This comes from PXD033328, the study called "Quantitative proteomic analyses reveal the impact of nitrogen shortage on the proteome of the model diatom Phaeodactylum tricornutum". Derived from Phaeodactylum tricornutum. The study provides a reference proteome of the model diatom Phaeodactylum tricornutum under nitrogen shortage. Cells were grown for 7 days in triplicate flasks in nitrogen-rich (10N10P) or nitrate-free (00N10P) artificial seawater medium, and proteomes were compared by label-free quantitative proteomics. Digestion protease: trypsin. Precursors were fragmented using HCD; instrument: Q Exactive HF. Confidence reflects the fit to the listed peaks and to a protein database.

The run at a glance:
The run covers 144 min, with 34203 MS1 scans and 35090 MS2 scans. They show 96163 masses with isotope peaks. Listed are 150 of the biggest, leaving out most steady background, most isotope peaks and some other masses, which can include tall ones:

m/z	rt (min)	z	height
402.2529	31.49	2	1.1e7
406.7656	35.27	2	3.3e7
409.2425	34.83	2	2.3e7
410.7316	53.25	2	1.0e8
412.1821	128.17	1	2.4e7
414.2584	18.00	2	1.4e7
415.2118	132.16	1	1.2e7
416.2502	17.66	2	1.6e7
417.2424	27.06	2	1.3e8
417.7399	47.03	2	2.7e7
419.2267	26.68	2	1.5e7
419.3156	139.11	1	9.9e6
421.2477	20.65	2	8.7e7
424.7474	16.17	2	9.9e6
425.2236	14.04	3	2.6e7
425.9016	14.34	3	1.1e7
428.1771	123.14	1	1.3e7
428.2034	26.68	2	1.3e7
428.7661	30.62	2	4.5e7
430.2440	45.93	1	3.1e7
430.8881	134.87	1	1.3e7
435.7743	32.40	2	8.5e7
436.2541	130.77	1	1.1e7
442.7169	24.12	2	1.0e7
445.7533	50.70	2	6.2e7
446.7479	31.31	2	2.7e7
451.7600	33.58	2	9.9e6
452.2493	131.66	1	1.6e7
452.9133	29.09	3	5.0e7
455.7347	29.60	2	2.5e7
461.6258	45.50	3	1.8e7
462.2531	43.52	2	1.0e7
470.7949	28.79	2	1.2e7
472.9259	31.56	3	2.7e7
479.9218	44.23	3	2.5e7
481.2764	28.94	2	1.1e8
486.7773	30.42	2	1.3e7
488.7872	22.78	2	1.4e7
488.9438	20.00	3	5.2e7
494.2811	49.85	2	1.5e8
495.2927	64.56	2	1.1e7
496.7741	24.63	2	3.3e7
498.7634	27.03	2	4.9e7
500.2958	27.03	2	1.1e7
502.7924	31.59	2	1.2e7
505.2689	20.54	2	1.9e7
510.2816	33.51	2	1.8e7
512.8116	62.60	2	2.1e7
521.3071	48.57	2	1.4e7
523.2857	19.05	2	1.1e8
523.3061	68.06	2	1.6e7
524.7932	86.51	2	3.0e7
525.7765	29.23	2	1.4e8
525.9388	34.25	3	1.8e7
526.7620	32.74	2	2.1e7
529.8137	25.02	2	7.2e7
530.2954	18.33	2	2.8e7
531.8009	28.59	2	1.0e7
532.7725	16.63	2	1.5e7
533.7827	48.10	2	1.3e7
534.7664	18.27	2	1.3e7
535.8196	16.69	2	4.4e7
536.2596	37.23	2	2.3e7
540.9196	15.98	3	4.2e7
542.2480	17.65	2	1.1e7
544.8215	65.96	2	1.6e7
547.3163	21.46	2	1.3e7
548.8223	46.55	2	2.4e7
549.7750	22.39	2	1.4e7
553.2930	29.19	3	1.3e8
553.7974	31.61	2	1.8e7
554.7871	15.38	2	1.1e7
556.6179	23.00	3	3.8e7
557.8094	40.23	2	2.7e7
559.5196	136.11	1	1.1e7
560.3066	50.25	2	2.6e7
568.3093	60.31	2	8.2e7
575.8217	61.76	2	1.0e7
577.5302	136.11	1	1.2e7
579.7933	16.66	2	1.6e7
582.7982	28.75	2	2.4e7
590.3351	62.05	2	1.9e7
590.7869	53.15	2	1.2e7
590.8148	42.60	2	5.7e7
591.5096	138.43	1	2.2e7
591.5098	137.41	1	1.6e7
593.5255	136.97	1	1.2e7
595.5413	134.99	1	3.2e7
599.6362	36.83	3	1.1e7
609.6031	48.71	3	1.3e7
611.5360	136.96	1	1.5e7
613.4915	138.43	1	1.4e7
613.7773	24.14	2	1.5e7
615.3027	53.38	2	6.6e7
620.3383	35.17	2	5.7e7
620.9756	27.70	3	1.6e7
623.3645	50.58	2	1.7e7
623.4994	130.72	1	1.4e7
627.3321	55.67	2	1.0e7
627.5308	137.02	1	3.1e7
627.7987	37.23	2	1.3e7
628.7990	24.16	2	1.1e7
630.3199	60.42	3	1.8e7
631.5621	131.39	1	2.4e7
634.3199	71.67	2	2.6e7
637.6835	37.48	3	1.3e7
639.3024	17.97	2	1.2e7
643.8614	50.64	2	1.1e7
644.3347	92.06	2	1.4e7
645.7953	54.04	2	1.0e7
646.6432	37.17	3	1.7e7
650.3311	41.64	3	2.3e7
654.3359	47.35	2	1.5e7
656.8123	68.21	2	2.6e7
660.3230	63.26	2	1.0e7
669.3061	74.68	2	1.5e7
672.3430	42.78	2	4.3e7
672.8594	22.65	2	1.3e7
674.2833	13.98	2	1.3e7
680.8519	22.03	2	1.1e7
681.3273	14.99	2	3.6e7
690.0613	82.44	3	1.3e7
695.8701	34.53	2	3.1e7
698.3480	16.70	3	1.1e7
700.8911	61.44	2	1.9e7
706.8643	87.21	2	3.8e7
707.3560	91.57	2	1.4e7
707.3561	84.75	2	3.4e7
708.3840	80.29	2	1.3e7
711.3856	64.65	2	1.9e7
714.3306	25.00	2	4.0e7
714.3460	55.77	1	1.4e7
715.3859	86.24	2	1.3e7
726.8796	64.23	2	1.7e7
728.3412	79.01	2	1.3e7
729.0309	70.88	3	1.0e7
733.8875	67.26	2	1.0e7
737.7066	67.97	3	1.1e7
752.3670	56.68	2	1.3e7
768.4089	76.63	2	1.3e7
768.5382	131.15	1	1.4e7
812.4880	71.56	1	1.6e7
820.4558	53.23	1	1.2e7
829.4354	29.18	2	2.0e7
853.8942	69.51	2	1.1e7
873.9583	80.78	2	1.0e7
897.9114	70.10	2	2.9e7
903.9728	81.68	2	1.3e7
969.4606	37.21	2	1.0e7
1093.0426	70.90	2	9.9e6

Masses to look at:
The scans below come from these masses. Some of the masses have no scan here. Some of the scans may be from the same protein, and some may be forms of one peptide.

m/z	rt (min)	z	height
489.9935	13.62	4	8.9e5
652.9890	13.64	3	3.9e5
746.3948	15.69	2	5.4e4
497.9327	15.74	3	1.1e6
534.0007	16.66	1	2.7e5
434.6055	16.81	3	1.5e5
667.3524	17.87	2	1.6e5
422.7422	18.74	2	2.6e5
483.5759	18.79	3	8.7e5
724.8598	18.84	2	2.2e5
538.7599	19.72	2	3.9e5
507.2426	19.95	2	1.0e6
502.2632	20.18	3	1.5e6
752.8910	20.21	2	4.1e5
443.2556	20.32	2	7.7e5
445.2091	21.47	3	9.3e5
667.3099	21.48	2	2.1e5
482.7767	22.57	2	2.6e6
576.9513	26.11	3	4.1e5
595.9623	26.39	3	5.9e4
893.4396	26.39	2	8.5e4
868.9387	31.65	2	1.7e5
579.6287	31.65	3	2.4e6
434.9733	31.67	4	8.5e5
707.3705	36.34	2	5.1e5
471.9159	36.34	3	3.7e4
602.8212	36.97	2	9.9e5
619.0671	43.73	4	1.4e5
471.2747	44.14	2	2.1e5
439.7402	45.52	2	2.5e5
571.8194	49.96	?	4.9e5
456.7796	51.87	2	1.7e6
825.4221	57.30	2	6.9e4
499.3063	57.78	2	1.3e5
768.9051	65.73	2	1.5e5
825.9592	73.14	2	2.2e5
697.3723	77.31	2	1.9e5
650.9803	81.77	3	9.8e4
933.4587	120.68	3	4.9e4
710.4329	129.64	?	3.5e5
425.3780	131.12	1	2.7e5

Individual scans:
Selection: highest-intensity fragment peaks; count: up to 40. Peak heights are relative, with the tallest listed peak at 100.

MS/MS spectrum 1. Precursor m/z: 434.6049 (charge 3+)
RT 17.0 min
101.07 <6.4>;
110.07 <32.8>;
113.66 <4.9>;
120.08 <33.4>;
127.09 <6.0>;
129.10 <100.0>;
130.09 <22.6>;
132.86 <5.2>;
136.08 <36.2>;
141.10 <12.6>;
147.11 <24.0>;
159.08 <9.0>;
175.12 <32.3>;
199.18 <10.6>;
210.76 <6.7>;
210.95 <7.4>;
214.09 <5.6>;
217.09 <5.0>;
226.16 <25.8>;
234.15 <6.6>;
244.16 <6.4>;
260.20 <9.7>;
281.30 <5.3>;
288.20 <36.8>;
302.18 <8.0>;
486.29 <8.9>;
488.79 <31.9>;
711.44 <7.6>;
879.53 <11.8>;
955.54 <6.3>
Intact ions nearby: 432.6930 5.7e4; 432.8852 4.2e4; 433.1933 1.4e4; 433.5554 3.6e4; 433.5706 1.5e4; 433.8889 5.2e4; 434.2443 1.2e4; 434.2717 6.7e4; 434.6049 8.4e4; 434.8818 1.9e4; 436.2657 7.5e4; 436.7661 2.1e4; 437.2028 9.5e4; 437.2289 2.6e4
Fragment assignments: y1-H2O 129.10, y1-NH3 130.09, y1 147.11, y2 260.20, y4 486.29, y9 2+ 488.79, y6 711.44, y8 879.53
Sequence: VPKPPAPKPELK picked at isotope +1, 0.99
From: Mucin-associated surface protein (MASP1, B7G1A2)

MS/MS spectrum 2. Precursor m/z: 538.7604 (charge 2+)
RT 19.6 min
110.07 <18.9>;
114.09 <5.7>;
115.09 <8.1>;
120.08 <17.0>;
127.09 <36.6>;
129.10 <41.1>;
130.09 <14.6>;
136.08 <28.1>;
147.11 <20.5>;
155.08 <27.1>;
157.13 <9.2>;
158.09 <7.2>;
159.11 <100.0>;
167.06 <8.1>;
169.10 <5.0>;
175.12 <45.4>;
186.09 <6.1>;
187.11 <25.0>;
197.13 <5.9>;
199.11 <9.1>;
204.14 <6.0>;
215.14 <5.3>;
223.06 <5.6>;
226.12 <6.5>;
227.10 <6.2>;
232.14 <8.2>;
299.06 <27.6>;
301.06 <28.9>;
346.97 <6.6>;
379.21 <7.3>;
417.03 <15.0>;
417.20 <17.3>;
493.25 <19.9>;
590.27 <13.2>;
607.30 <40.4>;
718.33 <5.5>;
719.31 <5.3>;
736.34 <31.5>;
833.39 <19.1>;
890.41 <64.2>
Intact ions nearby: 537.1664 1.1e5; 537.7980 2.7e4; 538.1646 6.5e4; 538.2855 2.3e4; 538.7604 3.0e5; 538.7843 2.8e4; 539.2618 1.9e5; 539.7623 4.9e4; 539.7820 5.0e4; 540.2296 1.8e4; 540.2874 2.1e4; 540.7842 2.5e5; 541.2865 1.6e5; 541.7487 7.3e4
Fragment assignments: immonium F 120.08, internal GP-CO 127.09, internal GP 155.08, y1-NH3 158.09, a2 159.11, b2-H2O 169.10, y1 175.12, b2 187.11, internal PE-CO 199.11, b3-H2O 226.12, internal PE 227.10, y2 232.14, y3 379.21, y7 2+ 417.20, y4 493.25, y5-NH3 590.27, y5 607.30, y6-H2O 718.33, y6-NH3 719.31, y6 736.34, y7 833.39, y8 890.41
Sequence: SVGPENNFGR, 0.99
From: Glutamine synthetase (PHATRDRAFT_51092, B7G5A1)

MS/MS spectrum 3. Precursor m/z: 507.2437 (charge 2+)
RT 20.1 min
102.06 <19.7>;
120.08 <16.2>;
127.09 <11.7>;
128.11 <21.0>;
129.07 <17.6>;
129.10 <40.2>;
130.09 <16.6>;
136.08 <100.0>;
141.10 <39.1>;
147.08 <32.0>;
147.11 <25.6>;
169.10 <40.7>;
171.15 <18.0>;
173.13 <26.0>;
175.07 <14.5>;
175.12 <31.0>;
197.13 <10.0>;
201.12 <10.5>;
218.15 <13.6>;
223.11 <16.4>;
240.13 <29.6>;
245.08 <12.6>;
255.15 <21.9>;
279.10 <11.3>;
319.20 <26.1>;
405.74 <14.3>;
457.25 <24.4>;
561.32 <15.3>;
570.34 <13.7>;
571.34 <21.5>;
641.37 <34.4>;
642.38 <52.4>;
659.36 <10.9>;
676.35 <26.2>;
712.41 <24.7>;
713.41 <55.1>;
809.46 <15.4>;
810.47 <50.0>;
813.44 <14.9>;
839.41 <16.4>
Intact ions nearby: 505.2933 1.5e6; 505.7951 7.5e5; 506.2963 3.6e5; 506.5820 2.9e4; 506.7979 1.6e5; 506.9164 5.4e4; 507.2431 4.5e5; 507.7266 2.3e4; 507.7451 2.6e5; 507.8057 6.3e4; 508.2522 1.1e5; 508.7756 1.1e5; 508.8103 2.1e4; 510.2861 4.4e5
Fragment assignments: immonium E 102.06, y1-H2O 129.10, y1-NH3 130.09, immonium Y 136.08, a2 147.08, y1 147.11, b2 175.07, y2-NH3 201.12, y2 218.15, y3 319.20, y5 561.32, y6 676.35, y7 839.41
Sequence: SSYDELTAK, 0.99
From: Mucin-associated surface protein (MASP1, B7G1A2)

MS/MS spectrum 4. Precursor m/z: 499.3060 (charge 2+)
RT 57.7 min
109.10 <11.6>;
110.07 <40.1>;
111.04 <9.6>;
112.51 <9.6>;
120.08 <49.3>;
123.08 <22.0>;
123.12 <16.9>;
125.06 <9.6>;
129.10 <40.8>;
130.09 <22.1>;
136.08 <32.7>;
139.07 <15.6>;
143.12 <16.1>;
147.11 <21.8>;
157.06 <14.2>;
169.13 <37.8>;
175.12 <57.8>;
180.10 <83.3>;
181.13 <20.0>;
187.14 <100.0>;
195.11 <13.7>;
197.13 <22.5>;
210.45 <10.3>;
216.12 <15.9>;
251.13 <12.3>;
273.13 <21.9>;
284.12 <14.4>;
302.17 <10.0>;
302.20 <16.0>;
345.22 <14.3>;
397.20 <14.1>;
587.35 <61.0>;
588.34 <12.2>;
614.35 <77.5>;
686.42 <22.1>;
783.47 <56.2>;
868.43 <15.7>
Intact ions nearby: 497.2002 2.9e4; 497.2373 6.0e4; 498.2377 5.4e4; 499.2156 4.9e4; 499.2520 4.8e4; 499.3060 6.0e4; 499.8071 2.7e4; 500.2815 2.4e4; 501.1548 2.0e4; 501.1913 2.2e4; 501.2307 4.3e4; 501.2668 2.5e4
Fragment assignments: y1 175.12, a2 187.14, b2-H2O 197.13, y3 345.22, y5 587.35, y6 686.42, y7 783.47
Sequence: TIPVIEGIR, 0.99
From: Pterin-binding domain-containing protein (PTTT1_LOCUS37898, A0A8J9TI82)

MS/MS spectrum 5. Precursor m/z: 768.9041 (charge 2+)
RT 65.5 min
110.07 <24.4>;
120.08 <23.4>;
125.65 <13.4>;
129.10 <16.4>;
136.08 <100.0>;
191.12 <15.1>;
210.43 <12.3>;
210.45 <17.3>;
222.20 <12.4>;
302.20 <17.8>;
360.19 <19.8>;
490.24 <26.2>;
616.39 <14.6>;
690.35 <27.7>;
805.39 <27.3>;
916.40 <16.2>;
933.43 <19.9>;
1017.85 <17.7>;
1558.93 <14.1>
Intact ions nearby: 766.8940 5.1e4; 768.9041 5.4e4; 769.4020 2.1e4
Fragment assignments: immonium Y 136.08, b3-H2O 360.19, y5 490.24, y7 690.35, y8 805.39, y9-NH3 916.40, y9 933.43
Sequence: LTYLLQDSLGGNSR, 0.90
From: Kinesin-like protein (Pt-KIF5, B7FU15)

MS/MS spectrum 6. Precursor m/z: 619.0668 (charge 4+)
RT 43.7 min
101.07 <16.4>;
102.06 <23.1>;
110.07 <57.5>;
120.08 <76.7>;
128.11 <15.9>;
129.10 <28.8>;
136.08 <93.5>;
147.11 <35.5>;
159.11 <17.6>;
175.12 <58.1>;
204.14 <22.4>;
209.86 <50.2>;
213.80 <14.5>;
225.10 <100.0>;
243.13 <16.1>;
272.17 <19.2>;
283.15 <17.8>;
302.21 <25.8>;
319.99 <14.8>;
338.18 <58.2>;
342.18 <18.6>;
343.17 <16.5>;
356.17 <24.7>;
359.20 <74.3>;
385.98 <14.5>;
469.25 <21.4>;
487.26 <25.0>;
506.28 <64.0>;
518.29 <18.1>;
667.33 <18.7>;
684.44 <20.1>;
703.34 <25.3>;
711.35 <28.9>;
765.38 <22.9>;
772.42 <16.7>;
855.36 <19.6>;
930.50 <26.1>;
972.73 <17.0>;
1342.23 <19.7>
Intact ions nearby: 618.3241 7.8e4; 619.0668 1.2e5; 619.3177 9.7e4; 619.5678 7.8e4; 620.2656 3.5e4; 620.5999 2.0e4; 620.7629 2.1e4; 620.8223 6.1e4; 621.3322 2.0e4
Fragment assignments: immonium Q 101.07, immonium E 102.06, immonium H 110.07, y1 175.12, b2 225.10, b3 338.18, y3-NH3 342.18, y3 359.20, y4-H2O 469.25, y4 487.26, y6 703.34, b7 765.38
Sequence: SHIVDNVLVQHVGSGVESEQPSR, 0.90
From: CRAL-TRIO domain-containing protein (PHATRDRAFT_42504, B7FRI5)

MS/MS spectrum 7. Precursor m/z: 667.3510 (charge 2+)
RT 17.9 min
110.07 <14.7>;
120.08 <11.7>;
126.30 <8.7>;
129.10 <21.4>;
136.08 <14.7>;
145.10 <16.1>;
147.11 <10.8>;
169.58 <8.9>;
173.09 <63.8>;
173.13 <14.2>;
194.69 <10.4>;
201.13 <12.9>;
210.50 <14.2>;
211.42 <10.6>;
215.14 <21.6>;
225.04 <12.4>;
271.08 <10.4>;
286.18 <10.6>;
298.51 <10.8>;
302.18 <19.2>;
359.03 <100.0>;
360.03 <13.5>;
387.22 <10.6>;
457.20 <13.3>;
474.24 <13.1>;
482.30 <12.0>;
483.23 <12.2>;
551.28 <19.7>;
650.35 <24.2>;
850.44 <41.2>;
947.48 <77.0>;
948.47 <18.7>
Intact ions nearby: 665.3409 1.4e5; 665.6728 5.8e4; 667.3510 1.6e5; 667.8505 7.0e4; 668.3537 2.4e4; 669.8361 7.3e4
Fragment assignments: y1-H2O 129.10, a2 145.10, y1 147.11, b2 173.09, b3 286.18, b4 387.22, y11 2+ 474.24, y10 850.44, y11 947.48
Sequence: TALTPGGSASAVSSK, 0.90
From: CID domain-containing protein (PHATRDRAFT_49436, B7GAK8)

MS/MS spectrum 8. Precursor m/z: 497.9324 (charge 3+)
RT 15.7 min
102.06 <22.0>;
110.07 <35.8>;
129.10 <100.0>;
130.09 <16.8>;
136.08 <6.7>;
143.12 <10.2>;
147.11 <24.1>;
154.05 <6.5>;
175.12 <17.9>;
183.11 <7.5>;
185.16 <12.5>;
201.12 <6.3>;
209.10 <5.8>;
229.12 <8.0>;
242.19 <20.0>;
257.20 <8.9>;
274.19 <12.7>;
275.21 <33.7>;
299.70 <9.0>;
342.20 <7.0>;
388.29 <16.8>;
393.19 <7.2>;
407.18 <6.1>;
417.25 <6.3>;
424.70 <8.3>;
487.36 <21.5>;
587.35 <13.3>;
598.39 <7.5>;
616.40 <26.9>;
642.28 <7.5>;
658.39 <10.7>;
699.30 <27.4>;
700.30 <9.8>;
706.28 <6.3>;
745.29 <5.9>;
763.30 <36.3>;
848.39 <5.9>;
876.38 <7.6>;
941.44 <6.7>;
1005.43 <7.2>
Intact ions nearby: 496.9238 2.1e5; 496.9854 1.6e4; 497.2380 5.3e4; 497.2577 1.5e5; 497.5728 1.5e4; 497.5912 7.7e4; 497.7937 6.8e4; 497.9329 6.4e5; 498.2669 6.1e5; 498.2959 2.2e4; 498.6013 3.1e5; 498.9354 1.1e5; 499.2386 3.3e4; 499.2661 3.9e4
Fragment assignments: immonium E 102.06, y1-H2O 129.10, y1-NH3 130.09, y1 147.11, y2-H2O 257.20, y2 275.21, y5-H2O 2+ 299.70, internal LEV 342.20, y3 388.29, y4 487.36, y5-H2O 598.39, y5 616.40, b6-CH4SO 642.28, b7-CH4SO 699.30, b6 706.28, b7-H2O 745.29, b7 763.30, a8 848.39, b8 876.38, b9-CH4SO 941.44, b9 1005.43
Sequence: SM[Oxidation]REEGGLEVIKK, 0.99
From: Glutamine synthetase (PHATRDRAFT_51092, B7G5A1)

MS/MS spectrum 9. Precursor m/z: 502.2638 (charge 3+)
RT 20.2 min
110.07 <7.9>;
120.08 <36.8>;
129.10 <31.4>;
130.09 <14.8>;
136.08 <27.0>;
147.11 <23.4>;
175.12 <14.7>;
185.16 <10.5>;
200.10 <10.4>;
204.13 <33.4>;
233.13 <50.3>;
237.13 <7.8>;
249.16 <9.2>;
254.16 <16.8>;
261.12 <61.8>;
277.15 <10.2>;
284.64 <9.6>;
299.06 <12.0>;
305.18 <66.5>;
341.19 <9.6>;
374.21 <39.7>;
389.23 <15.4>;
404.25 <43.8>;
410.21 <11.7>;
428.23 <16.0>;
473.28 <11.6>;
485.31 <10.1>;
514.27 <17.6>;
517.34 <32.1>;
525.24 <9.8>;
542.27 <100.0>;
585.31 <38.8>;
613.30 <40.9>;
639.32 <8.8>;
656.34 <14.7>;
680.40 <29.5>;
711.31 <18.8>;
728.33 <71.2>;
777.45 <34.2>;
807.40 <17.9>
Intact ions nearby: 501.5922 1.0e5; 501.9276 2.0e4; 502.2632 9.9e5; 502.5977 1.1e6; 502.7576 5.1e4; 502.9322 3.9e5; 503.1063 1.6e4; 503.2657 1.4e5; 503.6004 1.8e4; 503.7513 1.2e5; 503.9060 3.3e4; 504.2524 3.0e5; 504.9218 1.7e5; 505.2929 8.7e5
Fragment assignments: y1-H2O 129.10, y1-NH3 130.09, immonium Y 136.08, y1 147.11, y2 204.13, internal PY-CO 233.13, b2-NH3 237.13, internal YI-CO 249.16, b2 254.16, internal PY 261.12, internal YI 277.15, y3 305.18, b3 341.19, internal PYI 374.21, y7 2+ 389.23, y4 404.25, b4-H2O 410.21, b4 428.23, internal PYIV 473.28, a5 514.27, y5 517.34, b5-NH3 525.24, b5 542.27, a6 585.31, b6 613.30, y6 680.40, b7-NH3 711.31, b7 728.33, y7 777.45
Sequence: RPSSNADPYIVTGK, 0.99
From: Glutamine synthetase (PHATRDRAFT_51092, B7G5A1)

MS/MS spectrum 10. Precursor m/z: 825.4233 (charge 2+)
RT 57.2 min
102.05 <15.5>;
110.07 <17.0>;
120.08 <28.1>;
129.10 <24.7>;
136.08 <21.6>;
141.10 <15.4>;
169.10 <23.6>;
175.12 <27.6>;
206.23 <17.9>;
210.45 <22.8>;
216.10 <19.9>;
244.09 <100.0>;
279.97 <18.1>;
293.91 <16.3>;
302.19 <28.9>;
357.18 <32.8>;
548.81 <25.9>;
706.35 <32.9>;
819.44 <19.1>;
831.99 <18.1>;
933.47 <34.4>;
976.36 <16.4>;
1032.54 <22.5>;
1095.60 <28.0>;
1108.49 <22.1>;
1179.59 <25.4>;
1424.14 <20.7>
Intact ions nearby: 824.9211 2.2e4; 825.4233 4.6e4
Fragment assignments: immonium E 102.05, y1 175.12, a2 216.10, b2 244.09, b3 357.18, y8 706.35, y9 819.44, y10 933.47, y11 1032.54, y12 1179.59
Sequence: NEILM[Oxidation]VNIGSTATGGR picked at isotope +1, 0.99
From: protein-synthesizing GTPase (PHATRDRAFT_42307, B7GB16)

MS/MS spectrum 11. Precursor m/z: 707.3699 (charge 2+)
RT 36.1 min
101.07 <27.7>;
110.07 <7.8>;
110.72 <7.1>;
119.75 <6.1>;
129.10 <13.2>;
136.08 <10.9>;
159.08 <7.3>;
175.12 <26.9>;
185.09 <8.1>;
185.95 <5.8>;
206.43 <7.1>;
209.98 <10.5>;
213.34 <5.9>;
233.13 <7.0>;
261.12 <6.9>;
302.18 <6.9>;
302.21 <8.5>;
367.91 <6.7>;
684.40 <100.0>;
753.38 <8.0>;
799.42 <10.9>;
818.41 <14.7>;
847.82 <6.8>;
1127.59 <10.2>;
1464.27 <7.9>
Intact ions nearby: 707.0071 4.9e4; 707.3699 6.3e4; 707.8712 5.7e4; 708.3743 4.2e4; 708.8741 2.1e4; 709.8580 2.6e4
Fragment assignments: immonium Q 101.07, b2 159.08, y1 175.12, y6 684.40, y10 1127.59
Sequence: TGQSQLDPAVIER, 0.90
From: Glutamine synthetase (PHATRDRAFT_51092, B7G5A1)

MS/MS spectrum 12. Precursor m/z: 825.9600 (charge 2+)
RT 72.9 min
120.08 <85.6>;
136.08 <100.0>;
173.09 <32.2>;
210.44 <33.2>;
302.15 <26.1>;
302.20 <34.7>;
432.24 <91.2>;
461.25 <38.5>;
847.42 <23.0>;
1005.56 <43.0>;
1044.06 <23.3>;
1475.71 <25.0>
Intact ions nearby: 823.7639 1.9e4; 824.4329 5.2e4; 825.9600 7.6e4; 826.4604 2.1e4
Fragment assignments: immonium F 120.08, immonium Y 136.08, internal TA 173.09, y4 432.24, b9 1005.56
Sequence: LFTAVNPVYITPTSK, 0.60; or something unlisted, 0.40
From: 2-isopropylmalate synthase (PTTT1_LOCUS46617, A0A8J9SG73), if the peptide is right

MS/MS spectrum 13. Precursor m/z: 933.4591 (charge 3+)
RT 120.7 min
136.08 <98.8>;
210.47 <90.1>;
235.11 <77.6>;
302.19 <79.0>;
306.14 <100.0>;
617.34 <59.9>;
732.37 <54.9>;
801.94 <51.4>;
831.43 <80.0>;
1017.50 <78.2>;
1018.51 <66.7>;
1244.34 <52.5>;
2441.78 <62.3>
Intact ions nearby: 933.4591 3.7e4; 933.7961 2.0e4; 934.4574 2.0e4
Fragment assignments: immonium Y 136.08, b2 235.11, b3 306.14, y6 617.34, y7 732.37, y8 831.43, y9 1017.50
Sequence: YAALPYPDDTVLAEYVWVDAVGNTR, 0.90
From: Glutamine synthetase (PHATRDRAFT_51092, B7G5A1)

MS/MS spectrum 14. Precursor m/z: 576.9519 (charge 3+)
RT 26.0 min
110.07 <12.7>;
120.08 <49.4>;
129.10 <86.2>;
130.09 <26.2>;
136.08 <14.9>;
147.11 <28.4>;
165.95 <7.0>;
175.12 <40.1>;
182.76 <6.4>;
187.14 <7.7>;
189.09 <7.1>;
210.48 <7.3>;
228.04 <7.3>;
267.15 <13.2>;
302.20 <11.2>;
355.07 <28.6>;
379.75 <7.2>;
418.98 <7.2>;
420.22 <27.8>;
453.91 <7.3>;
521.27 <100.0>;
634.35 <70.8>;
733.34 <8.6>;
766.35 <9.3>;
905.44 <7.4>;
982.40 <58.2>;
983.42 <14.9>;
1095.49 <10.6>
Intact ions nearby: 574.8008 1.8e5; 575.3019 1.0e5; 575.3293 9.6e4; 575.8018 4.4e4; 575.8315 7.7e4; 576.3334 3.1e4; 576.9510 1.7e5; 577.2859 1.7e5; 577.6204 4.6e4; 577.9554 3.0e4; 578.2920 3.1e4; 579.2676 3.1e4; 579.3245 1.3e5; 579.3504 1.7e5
Fragment assignments: immonium F 120.08, y1 175.12, internal TS 189.09, b4 420.22, y5 521.27, y6 634.35, b15-H2O 2+ 733.34, b8 766.35, b10 982.40, b11 1095.49
Sequence: KFSGSGSDTDIITSSAR, 0.90
From: 2-isopropylmalate synthase (PTTT1_LOCUS46617, A0A8J9SG73)

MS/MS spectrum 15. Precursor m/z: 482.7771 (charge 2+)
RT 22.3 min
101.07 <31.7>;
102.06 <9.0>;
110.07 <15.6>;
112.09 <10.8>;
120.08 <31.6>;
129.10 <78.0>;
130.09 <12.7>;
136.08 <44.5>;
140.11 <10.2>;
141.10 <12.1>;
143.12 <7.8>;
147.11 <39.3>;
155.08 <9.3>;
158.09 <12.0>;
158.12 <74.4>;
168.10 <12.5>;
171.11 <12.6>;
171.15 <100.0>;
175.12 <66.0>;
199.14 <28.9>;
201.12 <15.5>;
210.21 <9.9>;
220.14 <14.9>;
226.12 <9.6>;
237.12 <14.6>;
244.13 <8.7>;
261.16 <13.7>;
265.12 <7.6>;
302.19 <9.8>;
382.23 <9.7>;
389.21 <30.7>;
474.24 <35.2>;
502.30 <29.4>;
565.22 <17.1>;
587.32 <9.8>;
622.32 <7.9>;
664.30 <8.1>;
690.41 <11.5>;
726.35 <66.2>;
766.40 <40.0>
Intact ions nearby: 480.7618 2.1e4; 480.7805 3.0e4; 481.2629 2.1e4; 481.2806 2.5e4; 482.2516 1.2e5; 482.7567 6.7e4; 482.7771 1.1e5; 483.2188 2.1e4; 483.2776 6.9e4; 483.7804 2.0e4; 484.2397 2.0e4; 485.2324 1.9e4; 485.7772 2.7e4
Fragment assignments: y1-H2O 129.10, y1-NH3 130.09, immonium Y 136.08, y1 147.11, a2 171.15, b2 199.14, y2-NH3 244.13, y2 261.16, y4 389.21, y5 502.30
Sequence: VVTYLGANK, 0.99
From: Enoyl reductase (ER) domain-containing protein (PTTT1_LOCUS30140, A0A8J9X4U1)

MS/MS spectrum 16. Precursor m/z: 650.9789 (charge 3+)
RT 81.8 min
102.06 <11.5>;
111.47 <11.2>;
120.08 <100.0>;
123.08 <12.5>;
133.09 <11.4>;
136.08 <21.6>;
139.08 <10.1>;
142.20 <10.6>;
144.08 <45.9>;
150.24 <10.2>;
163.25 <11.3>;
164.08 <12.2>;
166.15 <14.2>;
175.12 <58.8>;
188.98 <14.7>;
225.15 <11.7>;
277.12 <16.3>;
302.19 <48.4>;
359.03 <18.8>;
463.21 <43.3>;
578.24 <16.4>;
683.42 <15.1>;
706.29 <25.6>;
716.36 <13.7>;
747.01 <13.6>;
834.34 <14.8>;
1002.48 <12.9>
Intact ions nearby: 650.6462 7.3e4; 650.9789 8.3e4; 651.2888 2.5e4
Fragment assignments: immonium E 102.06, immonium F 120.08, y1 175.12, internal FE 277.12, y3 463.21, y4 578.24, y5 706.29, y6 834.34, b9 1002.48
Sequence: LPPPSSFFELQQDC[Carbamidomethyl]QR picked at isotope +2, 0.90
From: DUF1995 domain-containing protein (PHATR_44212, B5Y5Q7)

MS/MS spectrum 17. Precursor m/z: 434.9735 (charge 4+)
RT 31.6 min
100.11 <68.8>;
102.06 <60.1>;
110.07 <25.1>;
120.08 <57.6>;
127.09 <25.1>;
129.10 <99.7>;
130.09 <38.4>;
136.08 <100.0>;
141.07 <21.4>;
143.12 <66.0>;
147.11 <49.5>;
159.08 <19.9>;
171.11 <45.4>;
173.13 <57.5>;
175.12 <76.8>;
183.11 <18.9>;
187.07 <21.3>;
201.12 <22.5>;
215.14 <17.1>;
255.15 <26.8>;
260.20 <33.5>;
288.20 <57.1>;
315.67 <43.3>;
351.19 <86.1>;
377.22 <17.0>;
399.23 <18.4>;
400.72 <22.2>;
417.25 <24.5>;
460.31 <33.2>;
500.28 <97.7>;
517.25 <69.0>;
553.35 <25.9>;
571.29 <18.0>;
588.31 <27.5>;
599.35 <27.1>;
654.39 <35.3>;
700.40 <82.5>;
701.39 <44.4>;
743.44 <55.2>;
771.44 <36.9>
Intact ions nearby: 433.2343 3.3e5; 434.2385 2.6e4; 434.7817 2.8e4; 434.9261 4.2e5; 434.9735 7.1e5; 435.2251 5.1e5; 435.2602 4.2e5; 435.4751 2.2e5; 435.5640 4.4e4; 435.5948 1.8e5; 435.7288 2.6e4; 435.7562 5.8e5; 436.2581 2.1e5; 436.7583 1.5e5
Fragment assignments: immonium E 102.06, immonium H 110.07, immonium Y 136.08, y1 175.12, y2 288.20, b5 2+ 315.67, b6 2+ 351.19, y3-H2O 399.23, b7 2+ 400.72, y3 417.25, b4 517.25, y5-NH3 571.29, y5 588.31
Sequence: HLEHIAVYGEGNELR, 0.99
From: Glutamine synthetase (PHATRDRAFT_51092, B7G5A1)

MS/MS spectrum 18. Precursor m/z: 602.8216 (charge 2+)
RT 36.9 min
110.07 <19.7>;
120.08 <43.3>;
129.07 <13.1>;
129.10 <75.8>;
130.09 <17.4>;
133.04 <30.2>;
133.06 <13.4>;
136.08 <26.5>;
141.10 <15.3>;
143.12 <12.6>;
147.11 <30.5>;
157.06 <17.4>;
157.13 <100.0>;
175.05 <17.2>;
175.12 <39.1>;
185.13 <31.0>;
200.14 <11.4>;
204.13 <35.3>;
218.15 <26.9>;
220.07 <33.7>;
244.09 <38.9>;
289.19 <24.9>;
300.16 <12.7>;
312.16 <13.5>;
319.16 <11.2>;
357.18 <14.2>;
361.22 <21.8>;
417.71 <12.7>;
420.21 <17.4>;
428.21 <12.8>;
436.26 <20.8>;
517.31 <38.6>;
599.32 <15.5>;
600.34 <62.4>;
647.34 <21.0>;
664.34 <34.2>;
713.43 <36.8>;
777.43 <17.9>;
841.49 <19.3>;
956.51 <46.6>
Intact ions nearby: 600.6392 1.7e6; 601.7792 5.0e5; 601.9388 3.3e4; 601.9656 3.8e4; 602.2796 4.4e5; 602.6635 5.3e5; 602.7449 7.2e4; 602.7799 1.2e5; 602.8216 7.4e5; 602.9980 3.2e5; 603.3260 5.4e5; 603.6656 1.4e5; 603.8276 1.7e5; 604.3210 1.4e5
Fragment assignments: a2 157.13, y1 175.12, b2 185.13, b3 300.16, internal IDQ 357.18, y3 361.22, b4 428.21, y5 517.31, y6-CH4SO 600.34, y6 664.34, y7-CH4SO 713.43, y7 777.43, y8-CH4SO 841.49, y9-CH4SO 956.51
Sequence: AIDQIM[Oxidation]GVSVR, 0.99
From: 2-isopropylmalate synthase (PTTT1_LOCUS46617, A0A8J9SG73)

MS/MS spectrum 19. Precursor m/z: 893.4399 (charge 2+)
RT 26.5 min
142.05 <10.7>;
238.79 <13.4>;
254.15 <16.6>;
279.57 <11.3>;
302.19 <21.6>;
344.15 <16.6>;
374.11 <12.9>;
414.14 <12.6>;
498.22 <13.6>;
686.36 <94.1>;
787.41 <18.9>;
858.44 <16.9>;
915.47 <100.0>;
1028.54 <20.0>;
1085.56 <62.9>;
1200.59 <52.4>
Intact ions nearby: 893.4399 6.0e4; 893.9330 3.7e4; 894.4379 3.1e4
Fragment assignments: b3-H2O 254.15, internal VED 344.15, b5-H2O 498.22, y9 787.41, y10 858.44, y11 915.47, y12 1028.54, y13 1085.56
Sequence: ATVEDANGLGAAPTAASGGR, 0.90
From: a variant or close relative of Mucin-associated surface protein (MASP1, B7G1A2)

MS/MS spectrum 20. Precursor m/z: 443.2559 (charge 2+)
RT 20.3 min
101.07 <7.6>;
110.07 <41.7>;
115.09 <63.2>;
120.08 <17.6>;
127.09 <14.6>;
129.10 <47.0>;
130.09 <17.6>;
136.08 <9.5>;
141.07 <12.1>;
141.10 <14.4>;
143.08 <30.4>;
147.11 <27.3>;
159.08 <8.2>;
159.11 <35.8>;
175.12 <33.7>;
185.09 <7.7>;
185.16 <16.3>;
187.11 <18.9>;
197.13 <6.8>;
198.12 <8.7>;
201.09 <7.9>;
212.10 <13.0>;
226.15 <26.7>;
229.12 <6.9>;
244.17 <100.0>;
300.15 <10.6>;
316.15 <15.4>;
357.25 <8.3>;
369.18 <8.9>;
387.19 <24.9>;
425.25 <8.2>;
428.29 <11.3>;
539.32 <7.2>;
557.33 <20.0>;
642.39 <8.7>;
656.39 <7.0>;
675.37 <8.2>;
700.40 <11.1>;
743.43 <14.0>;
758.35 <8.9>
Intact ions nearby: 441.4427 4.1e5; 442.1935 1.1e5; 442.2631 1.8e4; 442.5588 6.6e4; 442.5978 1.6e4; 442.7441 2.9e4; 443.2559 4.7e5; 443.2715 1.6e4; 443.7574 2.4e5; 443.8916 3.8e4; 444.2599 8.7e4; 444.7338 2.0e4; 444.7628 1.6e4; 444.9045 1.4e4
Fragment assignments: a2 115.09, y1-H2O 129.10, y1-NH3 130.09, internal AS-H2O 141.07, b2 143.08, y1 147.11, internal AS 159.08, internal SV-CO 159.11, internal SV 187.11, internal EA 201.09, b3-H2O 212.10, y2-H2O 226.15, internal VE 229.12, y2 244.17, internal VEA 300.15, internal SVE 316.15, y3 357.25, internal ASVE 387.19, y4 428.29, y5-H2O 539.32, y5 557.33, y6 656.39, y7 743.43
Sequence: AASVEALPK, 0.99
From: Glutamine synthetase (PHATRDRAFT_51092, B7G5A1)

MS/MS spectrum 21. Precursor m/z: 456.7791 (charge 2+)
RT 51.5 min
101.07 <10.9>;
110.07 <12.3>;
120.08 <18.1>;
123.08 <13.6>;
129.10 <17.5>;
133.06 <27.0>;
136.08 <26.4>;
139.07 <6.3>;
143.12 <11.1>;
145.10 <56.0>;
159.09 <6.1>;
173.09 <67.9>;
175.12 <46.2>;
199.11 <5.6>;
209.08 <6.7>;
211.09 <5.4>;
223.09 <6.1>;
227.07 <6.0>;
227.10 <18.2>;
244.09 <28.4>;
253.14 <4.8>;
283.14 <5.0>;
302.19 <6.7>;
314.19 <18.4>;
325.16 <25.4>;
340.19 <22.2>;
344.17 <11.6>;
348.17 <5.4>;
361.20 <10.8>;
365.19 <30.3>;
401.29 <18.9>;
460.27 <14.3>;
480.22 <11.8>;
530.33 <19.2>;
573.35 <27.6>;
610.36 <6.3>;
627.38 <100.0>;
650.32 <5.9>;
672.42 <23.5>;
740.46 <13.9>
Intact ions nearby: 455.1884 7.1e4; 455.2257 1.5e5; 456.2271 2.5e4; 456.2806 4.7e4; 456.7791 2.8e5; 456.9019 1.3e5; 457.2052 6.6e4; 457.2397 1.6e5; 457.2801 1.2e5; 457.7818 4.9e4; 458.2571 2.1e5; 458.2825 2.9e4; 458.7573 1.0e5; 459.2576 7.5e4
Fragment assignments: a2 145.10, b2 173.09, y1 175.12, internal PE-CO 199.11, internal PE 227.10, y5 2+ 314.19, internal LPE 340.19, y3 401.29, y4 530.33, y5-NH3 610.36, y5 627.38
Sequence: TALPEIIR, 0.99
From: Enoyl reductase (ER) domain-containing protein (PTTT1_LOCUS30140, A0A8J9X4U1)

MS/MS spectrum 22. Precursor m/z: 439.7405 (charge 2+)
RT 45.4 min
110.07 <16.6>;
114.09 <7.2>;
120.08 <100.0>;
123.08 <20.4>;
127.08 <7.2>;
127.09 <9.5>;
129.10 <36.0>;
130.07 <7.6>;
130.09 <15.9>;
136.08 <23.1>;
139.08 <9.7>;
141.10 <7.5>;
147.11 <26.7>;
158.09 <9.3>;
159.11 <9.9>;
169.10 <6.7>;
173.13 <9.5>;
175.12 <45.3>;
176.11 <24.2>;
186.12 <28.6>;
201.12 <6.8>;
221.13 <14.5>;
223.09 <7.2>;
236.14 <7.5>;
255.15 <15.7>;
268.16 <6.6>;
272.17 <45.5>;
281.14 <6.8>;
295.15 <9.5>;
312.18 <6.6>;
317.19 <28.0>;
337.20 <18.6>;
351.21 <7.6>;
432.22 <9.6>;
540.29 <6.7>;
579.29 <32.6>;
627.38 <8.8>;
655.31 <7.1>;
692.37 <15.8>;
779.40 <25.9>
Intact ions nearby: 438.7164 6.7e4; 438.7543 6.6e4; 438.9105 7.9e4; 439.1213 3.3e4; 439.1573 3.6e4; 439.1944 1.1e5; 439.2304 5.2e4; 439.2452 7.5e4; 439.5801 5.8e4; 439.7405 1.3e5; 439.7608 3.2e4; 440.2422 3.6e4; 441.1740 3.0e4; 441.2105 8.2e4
Fragment assignments: immonium F 120.08, y1-NH3 158.09, a2 159.11, b2-H2O 169.10, y1 175.12, y3 317.19, y4 432.22, y5 579.29, y6 692.37, y7 779.40
Sequence: VSLFDAAR, 0.99
From: Replication factor C subunit 1 (PHATR_43994, B5Y507)

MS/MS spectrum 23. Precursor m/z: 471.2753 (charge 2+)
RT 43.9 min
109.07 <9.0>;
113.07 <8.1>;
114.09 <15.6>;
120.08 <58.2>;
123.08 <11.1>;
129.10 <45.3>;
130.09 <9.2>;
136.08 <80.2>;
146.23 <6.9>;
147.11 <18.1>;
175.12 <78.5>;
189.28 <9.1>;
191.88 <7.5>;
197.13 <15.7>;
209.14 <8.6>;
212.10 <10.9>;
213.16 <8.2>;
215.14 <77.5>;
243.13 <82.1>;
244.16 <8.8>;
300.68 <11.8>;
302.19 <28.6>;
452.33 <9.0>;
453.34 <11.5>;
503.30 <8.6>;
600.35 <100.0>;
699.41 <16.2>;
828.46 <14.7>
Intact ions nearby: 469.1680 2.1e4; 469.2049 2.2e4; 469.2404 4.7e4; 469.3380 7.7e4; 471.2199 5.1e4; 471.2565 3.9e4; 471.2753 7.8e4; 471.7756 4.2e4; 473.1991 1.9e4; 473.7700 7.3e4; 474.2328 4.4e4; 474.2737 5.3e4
Fragment assignments: y1 175.12, internal VP 197.13, internal PN 212.10, a2 215.14, b2 243.13, y5 2+ 300.68, y4 503.30, y5 600.35, y6 699.41, y7 828.46
Sequence: IEVPNLTR, 0.99
From: Kinesin-like protein (Pt-KIF5, B7FU15)

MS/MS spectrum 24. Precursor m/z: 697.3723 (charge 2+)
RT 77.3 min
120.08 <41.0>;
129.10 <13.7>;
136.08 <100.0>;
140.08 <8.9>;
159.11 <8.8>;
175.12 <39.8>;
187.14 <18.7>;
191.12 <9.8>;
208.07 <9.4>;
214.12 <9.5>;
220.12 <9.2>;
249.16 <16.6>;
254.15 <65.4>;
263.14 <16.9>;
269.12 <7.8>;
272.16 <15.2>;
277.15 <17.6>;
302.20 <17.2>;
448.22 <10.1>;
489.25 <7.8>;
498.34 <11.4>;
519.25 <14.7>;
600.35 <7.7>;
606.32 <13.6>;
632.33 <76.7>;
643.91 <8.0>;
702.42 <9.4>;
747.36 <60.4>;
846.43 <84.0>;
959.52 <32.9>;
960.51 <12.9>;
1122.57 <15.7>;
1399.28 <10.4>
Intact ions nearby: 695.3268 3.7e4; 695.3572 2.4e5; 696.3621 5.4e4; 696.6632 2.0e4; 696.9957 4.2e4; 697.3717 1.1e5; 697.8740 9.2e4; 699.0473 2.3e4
Fragment assignments: immonium Y 136.08, y1 175.12, internal LY-CO 249.16, b3-H2O 254.15, b3 272.16, internal LY 277.15, y4 448.22, y5 519.25, y6 632.33, y7 747.36, y8 846.43, y9 959.52, y10 1122.57
Sequence: GTLYLVDLAGSER, 0.99
From: Kinesin-like protein (Pt-KIF5, B7FU15)

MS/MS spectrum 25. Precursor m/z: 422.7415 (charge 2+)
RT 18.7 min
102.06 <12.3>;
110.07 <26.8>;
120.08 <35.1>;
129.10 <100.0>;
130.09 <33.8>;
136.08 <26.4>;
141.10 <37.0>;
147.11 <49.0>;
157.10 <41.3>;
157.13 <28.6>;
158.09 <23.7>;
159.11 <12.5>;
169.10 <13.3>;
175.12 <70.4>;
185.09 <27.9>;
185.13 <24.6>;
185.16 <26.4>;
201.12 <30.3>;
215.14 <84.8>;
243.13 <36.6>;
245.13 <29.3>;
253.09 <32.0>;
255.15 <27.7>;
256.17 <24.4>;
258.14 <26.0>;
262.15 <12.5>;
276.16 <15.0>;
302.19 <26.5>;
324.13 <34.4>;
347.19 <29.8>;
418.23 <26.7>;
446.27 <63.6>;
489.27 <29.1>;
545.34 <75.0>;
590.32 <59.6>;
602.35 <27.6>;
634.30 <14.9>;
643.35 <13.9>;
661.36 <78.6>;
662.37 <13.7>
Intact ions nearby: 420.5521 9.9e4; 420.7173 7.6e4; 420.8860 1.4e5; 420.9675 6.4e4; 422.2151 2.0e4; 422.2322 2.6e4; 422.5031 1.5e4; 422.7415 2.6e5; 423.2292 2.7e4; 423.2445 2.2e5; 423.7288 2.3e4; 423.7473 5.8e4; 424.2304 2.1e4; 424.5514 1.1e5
Fragment assignments: immonium E 102.06, y1-H2O 129.10, y1-NH3 130.09, y1 147.11, a2 215.14, b2 243.13, internal ALA 256.17, y2-H2O 258.14, y2 276.16, y3 347.19, y4 418.23, y6 602.35
Sequence: LEALAAEK, 0.99
From: Mucin-associated surface protein (MASP1, B7G1A2)

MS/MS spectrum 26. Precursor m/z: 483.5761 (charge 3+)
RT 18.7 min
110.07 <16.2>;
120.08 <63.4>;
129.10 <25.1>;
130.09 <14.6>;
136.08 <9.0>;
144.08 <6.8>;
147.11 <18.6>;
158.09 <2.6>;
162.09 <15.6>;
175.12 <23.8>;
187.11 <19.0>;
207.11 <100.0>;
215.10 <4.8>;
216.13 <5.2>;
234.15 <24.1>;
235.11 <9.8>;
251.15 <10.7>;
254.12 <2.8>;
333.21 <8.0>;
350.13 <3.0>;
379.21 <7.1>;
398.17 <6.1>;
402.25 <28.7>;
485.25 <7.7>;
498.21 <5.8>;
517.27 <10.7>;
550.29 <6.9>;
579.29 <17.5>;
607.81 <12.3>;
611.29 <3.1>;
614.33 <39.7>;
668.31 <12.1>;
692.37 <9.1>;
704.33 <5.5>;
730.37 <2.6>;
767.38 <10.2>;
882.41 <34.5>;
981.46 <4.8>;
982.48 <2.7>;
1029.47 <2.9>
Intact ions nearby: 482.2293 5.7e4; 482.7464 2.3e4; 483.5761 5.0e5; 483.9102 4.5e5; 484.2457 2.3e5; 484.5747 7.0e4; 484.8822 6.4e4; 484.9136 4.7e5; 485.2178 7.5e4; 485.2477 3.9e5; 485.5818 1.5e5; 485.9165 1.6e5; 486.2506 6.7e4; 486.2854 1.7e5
Fragment assignments: immonium F 120.08, y1-H2O 129.10, y1-NH3 130.09, y1 147.11, internal VS 187.11, a2 207.11, internal DV 215.10, y2-H2O 216.13, y2 234.15, b2 235.11, y3 333.21, b3 350.13, internal PGQD 398.17, internal DVNR 485.25, y10 2+ 550.29, y11 2+ 607.81, y7 730.37
Sequence: SFDVNRPGQDVSK, 0.99
From: protein-synthesizing GTPase (PHATRDRAFT_42307, B7GB16)

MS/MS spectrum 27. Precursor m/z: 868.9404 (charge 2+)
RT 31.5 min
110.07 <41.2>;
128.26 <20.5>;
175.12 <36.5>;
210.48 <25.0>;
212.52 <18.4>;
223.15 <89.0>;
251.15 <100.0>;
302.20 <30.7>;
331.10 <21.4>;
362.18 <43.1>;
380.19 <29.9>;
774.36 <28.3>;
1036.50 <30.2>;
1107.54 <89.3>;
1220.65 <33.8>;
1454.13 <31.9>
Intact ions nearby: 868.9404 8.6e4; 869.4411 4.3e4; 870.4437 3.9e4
Fragment assignments: immonium H 110.07, y1 175.12, a2 223.15, b2 251.15, b3-H2O 362.18, b3 380.19, y7 774.36, y9 1036.50, y10 1107.54, y11 1220.65
Sequence: HLEHIAVYGEGNELR, 0.99
From: Glutamine synthetase (PHATRDRAFT_51092, B7G5A1)

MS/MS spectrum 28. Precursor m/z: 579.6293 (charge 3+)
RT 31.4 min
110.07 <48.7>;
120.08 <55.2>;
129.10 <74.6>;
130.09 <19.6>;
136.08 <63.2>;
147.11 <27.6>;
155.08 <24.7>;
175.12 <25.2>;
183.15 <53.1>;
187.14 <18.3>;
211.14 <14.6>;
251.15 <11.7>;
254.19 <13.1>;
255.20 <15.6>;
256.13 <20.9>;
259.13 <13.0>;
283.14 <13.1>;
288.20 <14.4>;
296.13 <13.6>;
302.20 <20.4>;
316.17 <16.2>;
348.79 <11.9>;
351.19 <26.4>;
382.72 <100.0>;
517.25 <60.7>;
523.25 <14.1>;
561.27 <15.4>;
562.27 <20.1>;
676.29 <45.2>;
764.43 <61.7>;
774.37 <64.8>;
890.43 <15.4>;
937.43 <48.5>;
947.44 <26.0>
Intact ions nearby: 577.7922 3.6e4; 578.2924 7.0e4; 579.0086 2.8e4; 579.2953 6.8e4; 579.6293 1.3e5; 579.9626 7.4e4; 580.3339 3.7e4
Same neutral mass as scan 27, at another charge and at about the same time. Recurring here: that scan's b2, y1 and y7.
Fragment assignments: immonium H 110.07, immonium Y 136.08, y1 175.12, b2 251.15, b4 2+ 259.13, y2 288.20, b6 2+ 351.19, b4 517.25, y7 774.37, y8 937.43
Sequence: HLEHIAVYGEGNELR, 0.99
From: Glutamine synthetase (PHATRDRAFT_51092, B7G5A1)

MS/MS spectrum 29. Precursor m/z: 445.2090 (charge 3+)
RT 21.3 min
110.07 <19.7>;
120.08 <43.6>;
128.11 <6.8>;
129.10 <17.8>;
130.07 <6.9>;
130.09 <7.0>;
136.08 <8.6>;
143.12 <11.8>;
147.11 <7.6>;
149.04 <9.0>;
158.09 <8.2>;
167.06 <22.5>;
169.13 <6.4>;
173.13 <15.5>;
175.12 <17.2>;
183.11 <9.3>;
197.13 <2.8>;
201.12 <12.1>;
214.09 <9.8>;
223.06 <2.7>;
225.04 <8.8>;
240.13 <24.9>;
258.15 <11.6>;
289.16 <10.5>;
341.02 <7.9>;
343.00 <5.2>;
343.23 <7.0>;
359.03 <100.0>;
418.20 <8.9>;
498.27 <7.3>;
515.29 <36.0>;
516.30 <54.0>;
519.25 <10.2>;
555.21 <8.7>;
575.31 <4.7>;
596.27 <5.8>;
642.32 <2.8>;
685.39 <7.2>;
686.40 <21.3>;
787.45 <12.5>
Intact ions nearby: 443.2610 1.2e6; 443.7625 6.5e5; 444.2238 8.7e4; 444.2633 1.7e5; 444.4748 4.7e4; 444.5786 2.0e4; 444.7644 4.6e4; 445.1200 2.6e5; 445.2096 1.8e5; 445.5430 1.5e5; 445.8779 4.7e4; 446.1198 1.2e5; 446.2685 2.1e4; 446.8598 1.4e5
Fragment assignments: immonium H 110.07, immonium F 120.08, y1-NH3 158.09, y1 175.12, b3-H2O 214.09, y3 289.16, y5 519.25, b6 555.21
Sequence: GSSHADIFTEGGR, 0.90
From: protein-synthesizing GTPase (PHATRDRAFT_42307, B7GB16)

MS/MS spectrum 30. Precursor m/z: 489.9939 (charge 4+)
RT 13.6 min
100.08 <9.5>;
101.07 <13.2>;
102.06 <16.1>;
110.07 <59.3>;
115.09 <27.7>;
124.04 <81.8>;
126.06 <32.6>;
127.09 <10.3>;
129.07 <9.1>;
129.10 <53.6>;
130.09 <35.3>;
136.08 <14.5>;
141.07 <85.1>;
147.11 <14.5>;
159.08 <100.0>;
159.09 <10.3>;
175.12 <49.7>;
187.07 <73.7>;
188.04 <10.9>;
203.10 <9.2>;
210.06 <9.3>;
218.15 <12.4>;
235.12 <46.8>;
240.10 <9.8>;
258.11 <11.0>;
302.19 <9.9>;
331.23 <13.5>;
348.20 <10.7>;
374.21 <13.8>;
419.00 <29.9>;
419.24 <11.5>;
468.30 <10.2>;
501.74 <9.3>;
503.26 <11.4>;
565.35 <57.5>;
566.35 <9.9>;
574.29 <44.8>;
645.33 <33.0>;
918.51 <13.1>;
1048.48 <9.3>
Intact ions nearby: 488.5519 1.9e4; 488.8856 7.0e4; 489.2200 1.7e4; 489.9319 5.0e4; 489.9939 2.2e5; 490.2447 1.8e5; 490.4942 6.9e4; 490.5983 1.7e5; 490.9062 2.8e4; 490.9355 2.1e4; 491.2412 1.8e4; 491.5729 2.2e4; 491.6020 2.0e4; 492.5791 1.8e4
Fragment assignments: immonium Q 101.07, immonium E 102.06, immonium H 110.07, y1-H2O 129.10, y1-NH3 130.09, y1 147.11, a2 159.08, b2 187.07, y2 218.15, b3-H2O 240.10, b3 258.11, y3 331.23, internal PHL 348.20, internal PHLA 419.24, y4 468.30, y5 565.35, y8 918.51
Sequence: ADATTEAHGQGPQQPHLAK, 0.90
From: protein-synthesizing GTPase (PHATRDRAFT_42307, B7GB16)

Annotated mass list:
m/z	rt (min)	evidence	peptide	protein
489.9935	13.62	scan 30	ADATTEAHGQGPQQPHLAK	protein-synthesizing GTPase (B7GB16)
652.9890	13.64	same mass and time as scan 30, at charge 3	ADATTEAHGQGPQQPHLAK	protein-synthesizing GTPase (B7GB16)
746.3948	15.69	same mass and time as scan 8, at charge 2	SM[Oxidation]REEGGLEVIKK	Glutamine synthetase (B7G5A1)
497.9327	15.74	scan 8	SM[Oxidation]REEGGLEVIKK	Glutamine synthetase (B7G5A1)
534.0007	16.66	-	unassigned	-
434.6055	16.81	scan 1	VPKPPAPKPELK picked at isotope +1	MASP1
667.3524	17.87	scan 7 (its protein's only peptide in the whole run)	TALTPGGSASAVSSK	CID domain-containing protein (B7GAK8) (rests on one peptide)
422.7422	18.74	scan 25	LEALAAEK	MASP1
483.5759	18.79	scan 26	SFDVNRPGQDVSK	protein-synthesizing GTPase (B7GB16)
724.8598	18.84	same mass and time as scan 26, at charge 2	SFDVNRPGQDVSK	protein-synthesizing GTPase (B7GB16)
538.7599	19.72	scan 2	SVGPENNFGR	Glutamine synthetase (B7G5A1)
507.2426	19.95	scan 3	SSYDELTAK	MASP1
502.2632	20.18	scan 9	RPSSNADPYIVTGK	Glutamine synthetase (B7G5A1)
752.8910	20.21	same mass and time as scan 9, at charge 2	RPSSNADPYIVTGK	Glutamine synthetase (B7G5A1)
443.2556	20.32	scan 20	AASVEALPK	Glutamine synthetase (B7G5A1)
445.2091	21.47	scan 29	GSSHADIFTEGGR	protein-synthesizing GTPase (B7GB16)
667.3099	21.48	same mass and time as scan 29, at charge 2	GSSHADIFTEGGR	protein-synthesizing GTPase (B7GB16)
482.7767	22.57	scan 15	VVTYLGANK	Enoyl reductase (ER) domain-containing protein (A0A8J9X4U1)
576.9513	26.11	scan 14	KFSGSGSDTDIITSSAR	2-isopropylmalate synthase (A0A8J9SG73)
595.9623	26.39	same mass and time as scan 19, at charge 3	ATVEDANGLGAAPTAASGGR	a variant or close relative of MASP1
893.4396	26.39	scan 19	ATVEDANGLGAAPTAASGGR	a variant or close relative of MASP1
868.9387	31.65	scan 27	HLEHIAVYGEGNELR	Glutamine synthetase (B7G5A1)
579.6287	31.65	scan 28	HLEHIAVYGEGNELR	Glutamine synthetase (B7G5A1)
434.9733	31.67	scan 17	HLEHIAVYGEGNELR	Glutamine synthetase (B7G5A1)
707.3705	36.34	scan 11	TGQSQLDPAVIER	Glutamine synthetase (B7G5A1)
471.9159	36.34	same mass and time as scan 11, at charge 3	TGQSQLDPAVIER	Glutamine synthetase (B7G5A1)
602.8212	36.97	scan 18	AIDQIM[Oxidation]GVSVR	2-isopropylmalate synthase (A0A8J9SG73)
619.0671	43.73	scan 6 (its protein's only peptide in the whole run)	SHIVDNVLVQHVGSGVESEQPSR	CRAL-TRIO domain-containing protein (B7FRI5) (rests on one peptide)
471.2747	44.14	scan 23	IEVPNLTR	Pt-KIF5
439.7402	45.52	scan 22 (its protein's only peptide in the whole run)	VSLFDAAR	Replication factor C subunit 1 (B5Y507) (rests on one peptide)
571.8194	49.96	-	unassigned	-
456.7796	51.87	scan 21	TALPEIIR	Enoyl reductase (ER) domain-containing protein (A0A8J9X4U1)
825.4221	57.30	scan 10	NEILM[Oxidation]VNIGSTATGGR picked at isotope +1	protein-synthesizing GTPase (B7GB16)
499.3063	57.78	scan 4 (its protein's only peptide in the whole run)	TIPVIEGIR	Pterin-binding domain-containing protein (A0A8J9TI82) (rests on one peptide)
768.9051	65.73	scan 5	LTYLLQDSLGGNSR	Pt-KIF5
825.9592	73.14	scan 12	LFTAVNPVYITPTSK (uncertain)	2-isopropylmalate synthase (A0A8J9SG73), if the peptide is right
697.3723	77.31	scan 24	GTLYLVDLAGSER	Pt-KIF5
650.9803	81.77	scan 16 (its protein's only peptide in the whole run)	LPPPSSFFELQQDC[Carbamidomethyl]QR picked at isotope +2	DUF1995 domain-containing protein (B5Y5Q7) (rests on one peptide)
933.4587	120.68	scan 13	YAALPYPDDTVLAEYVWVDAVGNTR	Glutamine synthetase (B7G5A1)
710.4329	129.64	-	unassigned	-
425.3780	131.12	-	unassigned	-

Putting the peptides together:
- Scans 1, 3, 19 and 25: 4 peptides of Mucin-associated surface protein (MASP1, B7G1A2) or of its close relatives.
- Scans 2, 8, 9, 11, 13, 17, 20, 27 and 28: 7 peptides of Glutamine synthetase (PHATRDRAFT_51092, B7G5A1). These scans cover residues 40-77, 88-96, 207-216, 304-316, 325-339 and 381-394 of its 416 residues.
- Scans 5, 23 and 24: 3 peptides of Kinesin-like protein (Pt-KIF5, B7FU15). These scans cover residues 183-190, 244-256 and 301-314 of its 359 residues.
- Scans 10, 26, 29 and 30: 4 peptides of protein-synthesizing GTPase (PHATRDRAFT_42307, B7GB16). These scans cover residues 3-21, 93-105, 244-256 and 383-398 of its 453 residues.
- Scans 14 and 18: 2 peptides of 2-isopropylmalate synthase (PTTT1_LOCUS46617, A0A8J9SG73). These scans cover residues 544-554 and 601-617 of its 663 residues. Scan 12 may belong here too.
- Scans 15 and 21: 2 peptides of Enoyl reductase (ER) domain-containing protein (PTTT1_LOCUS30140, A0A8J9X4U1). These scans cover residues 88-96 and 296-303 of its 343 residues.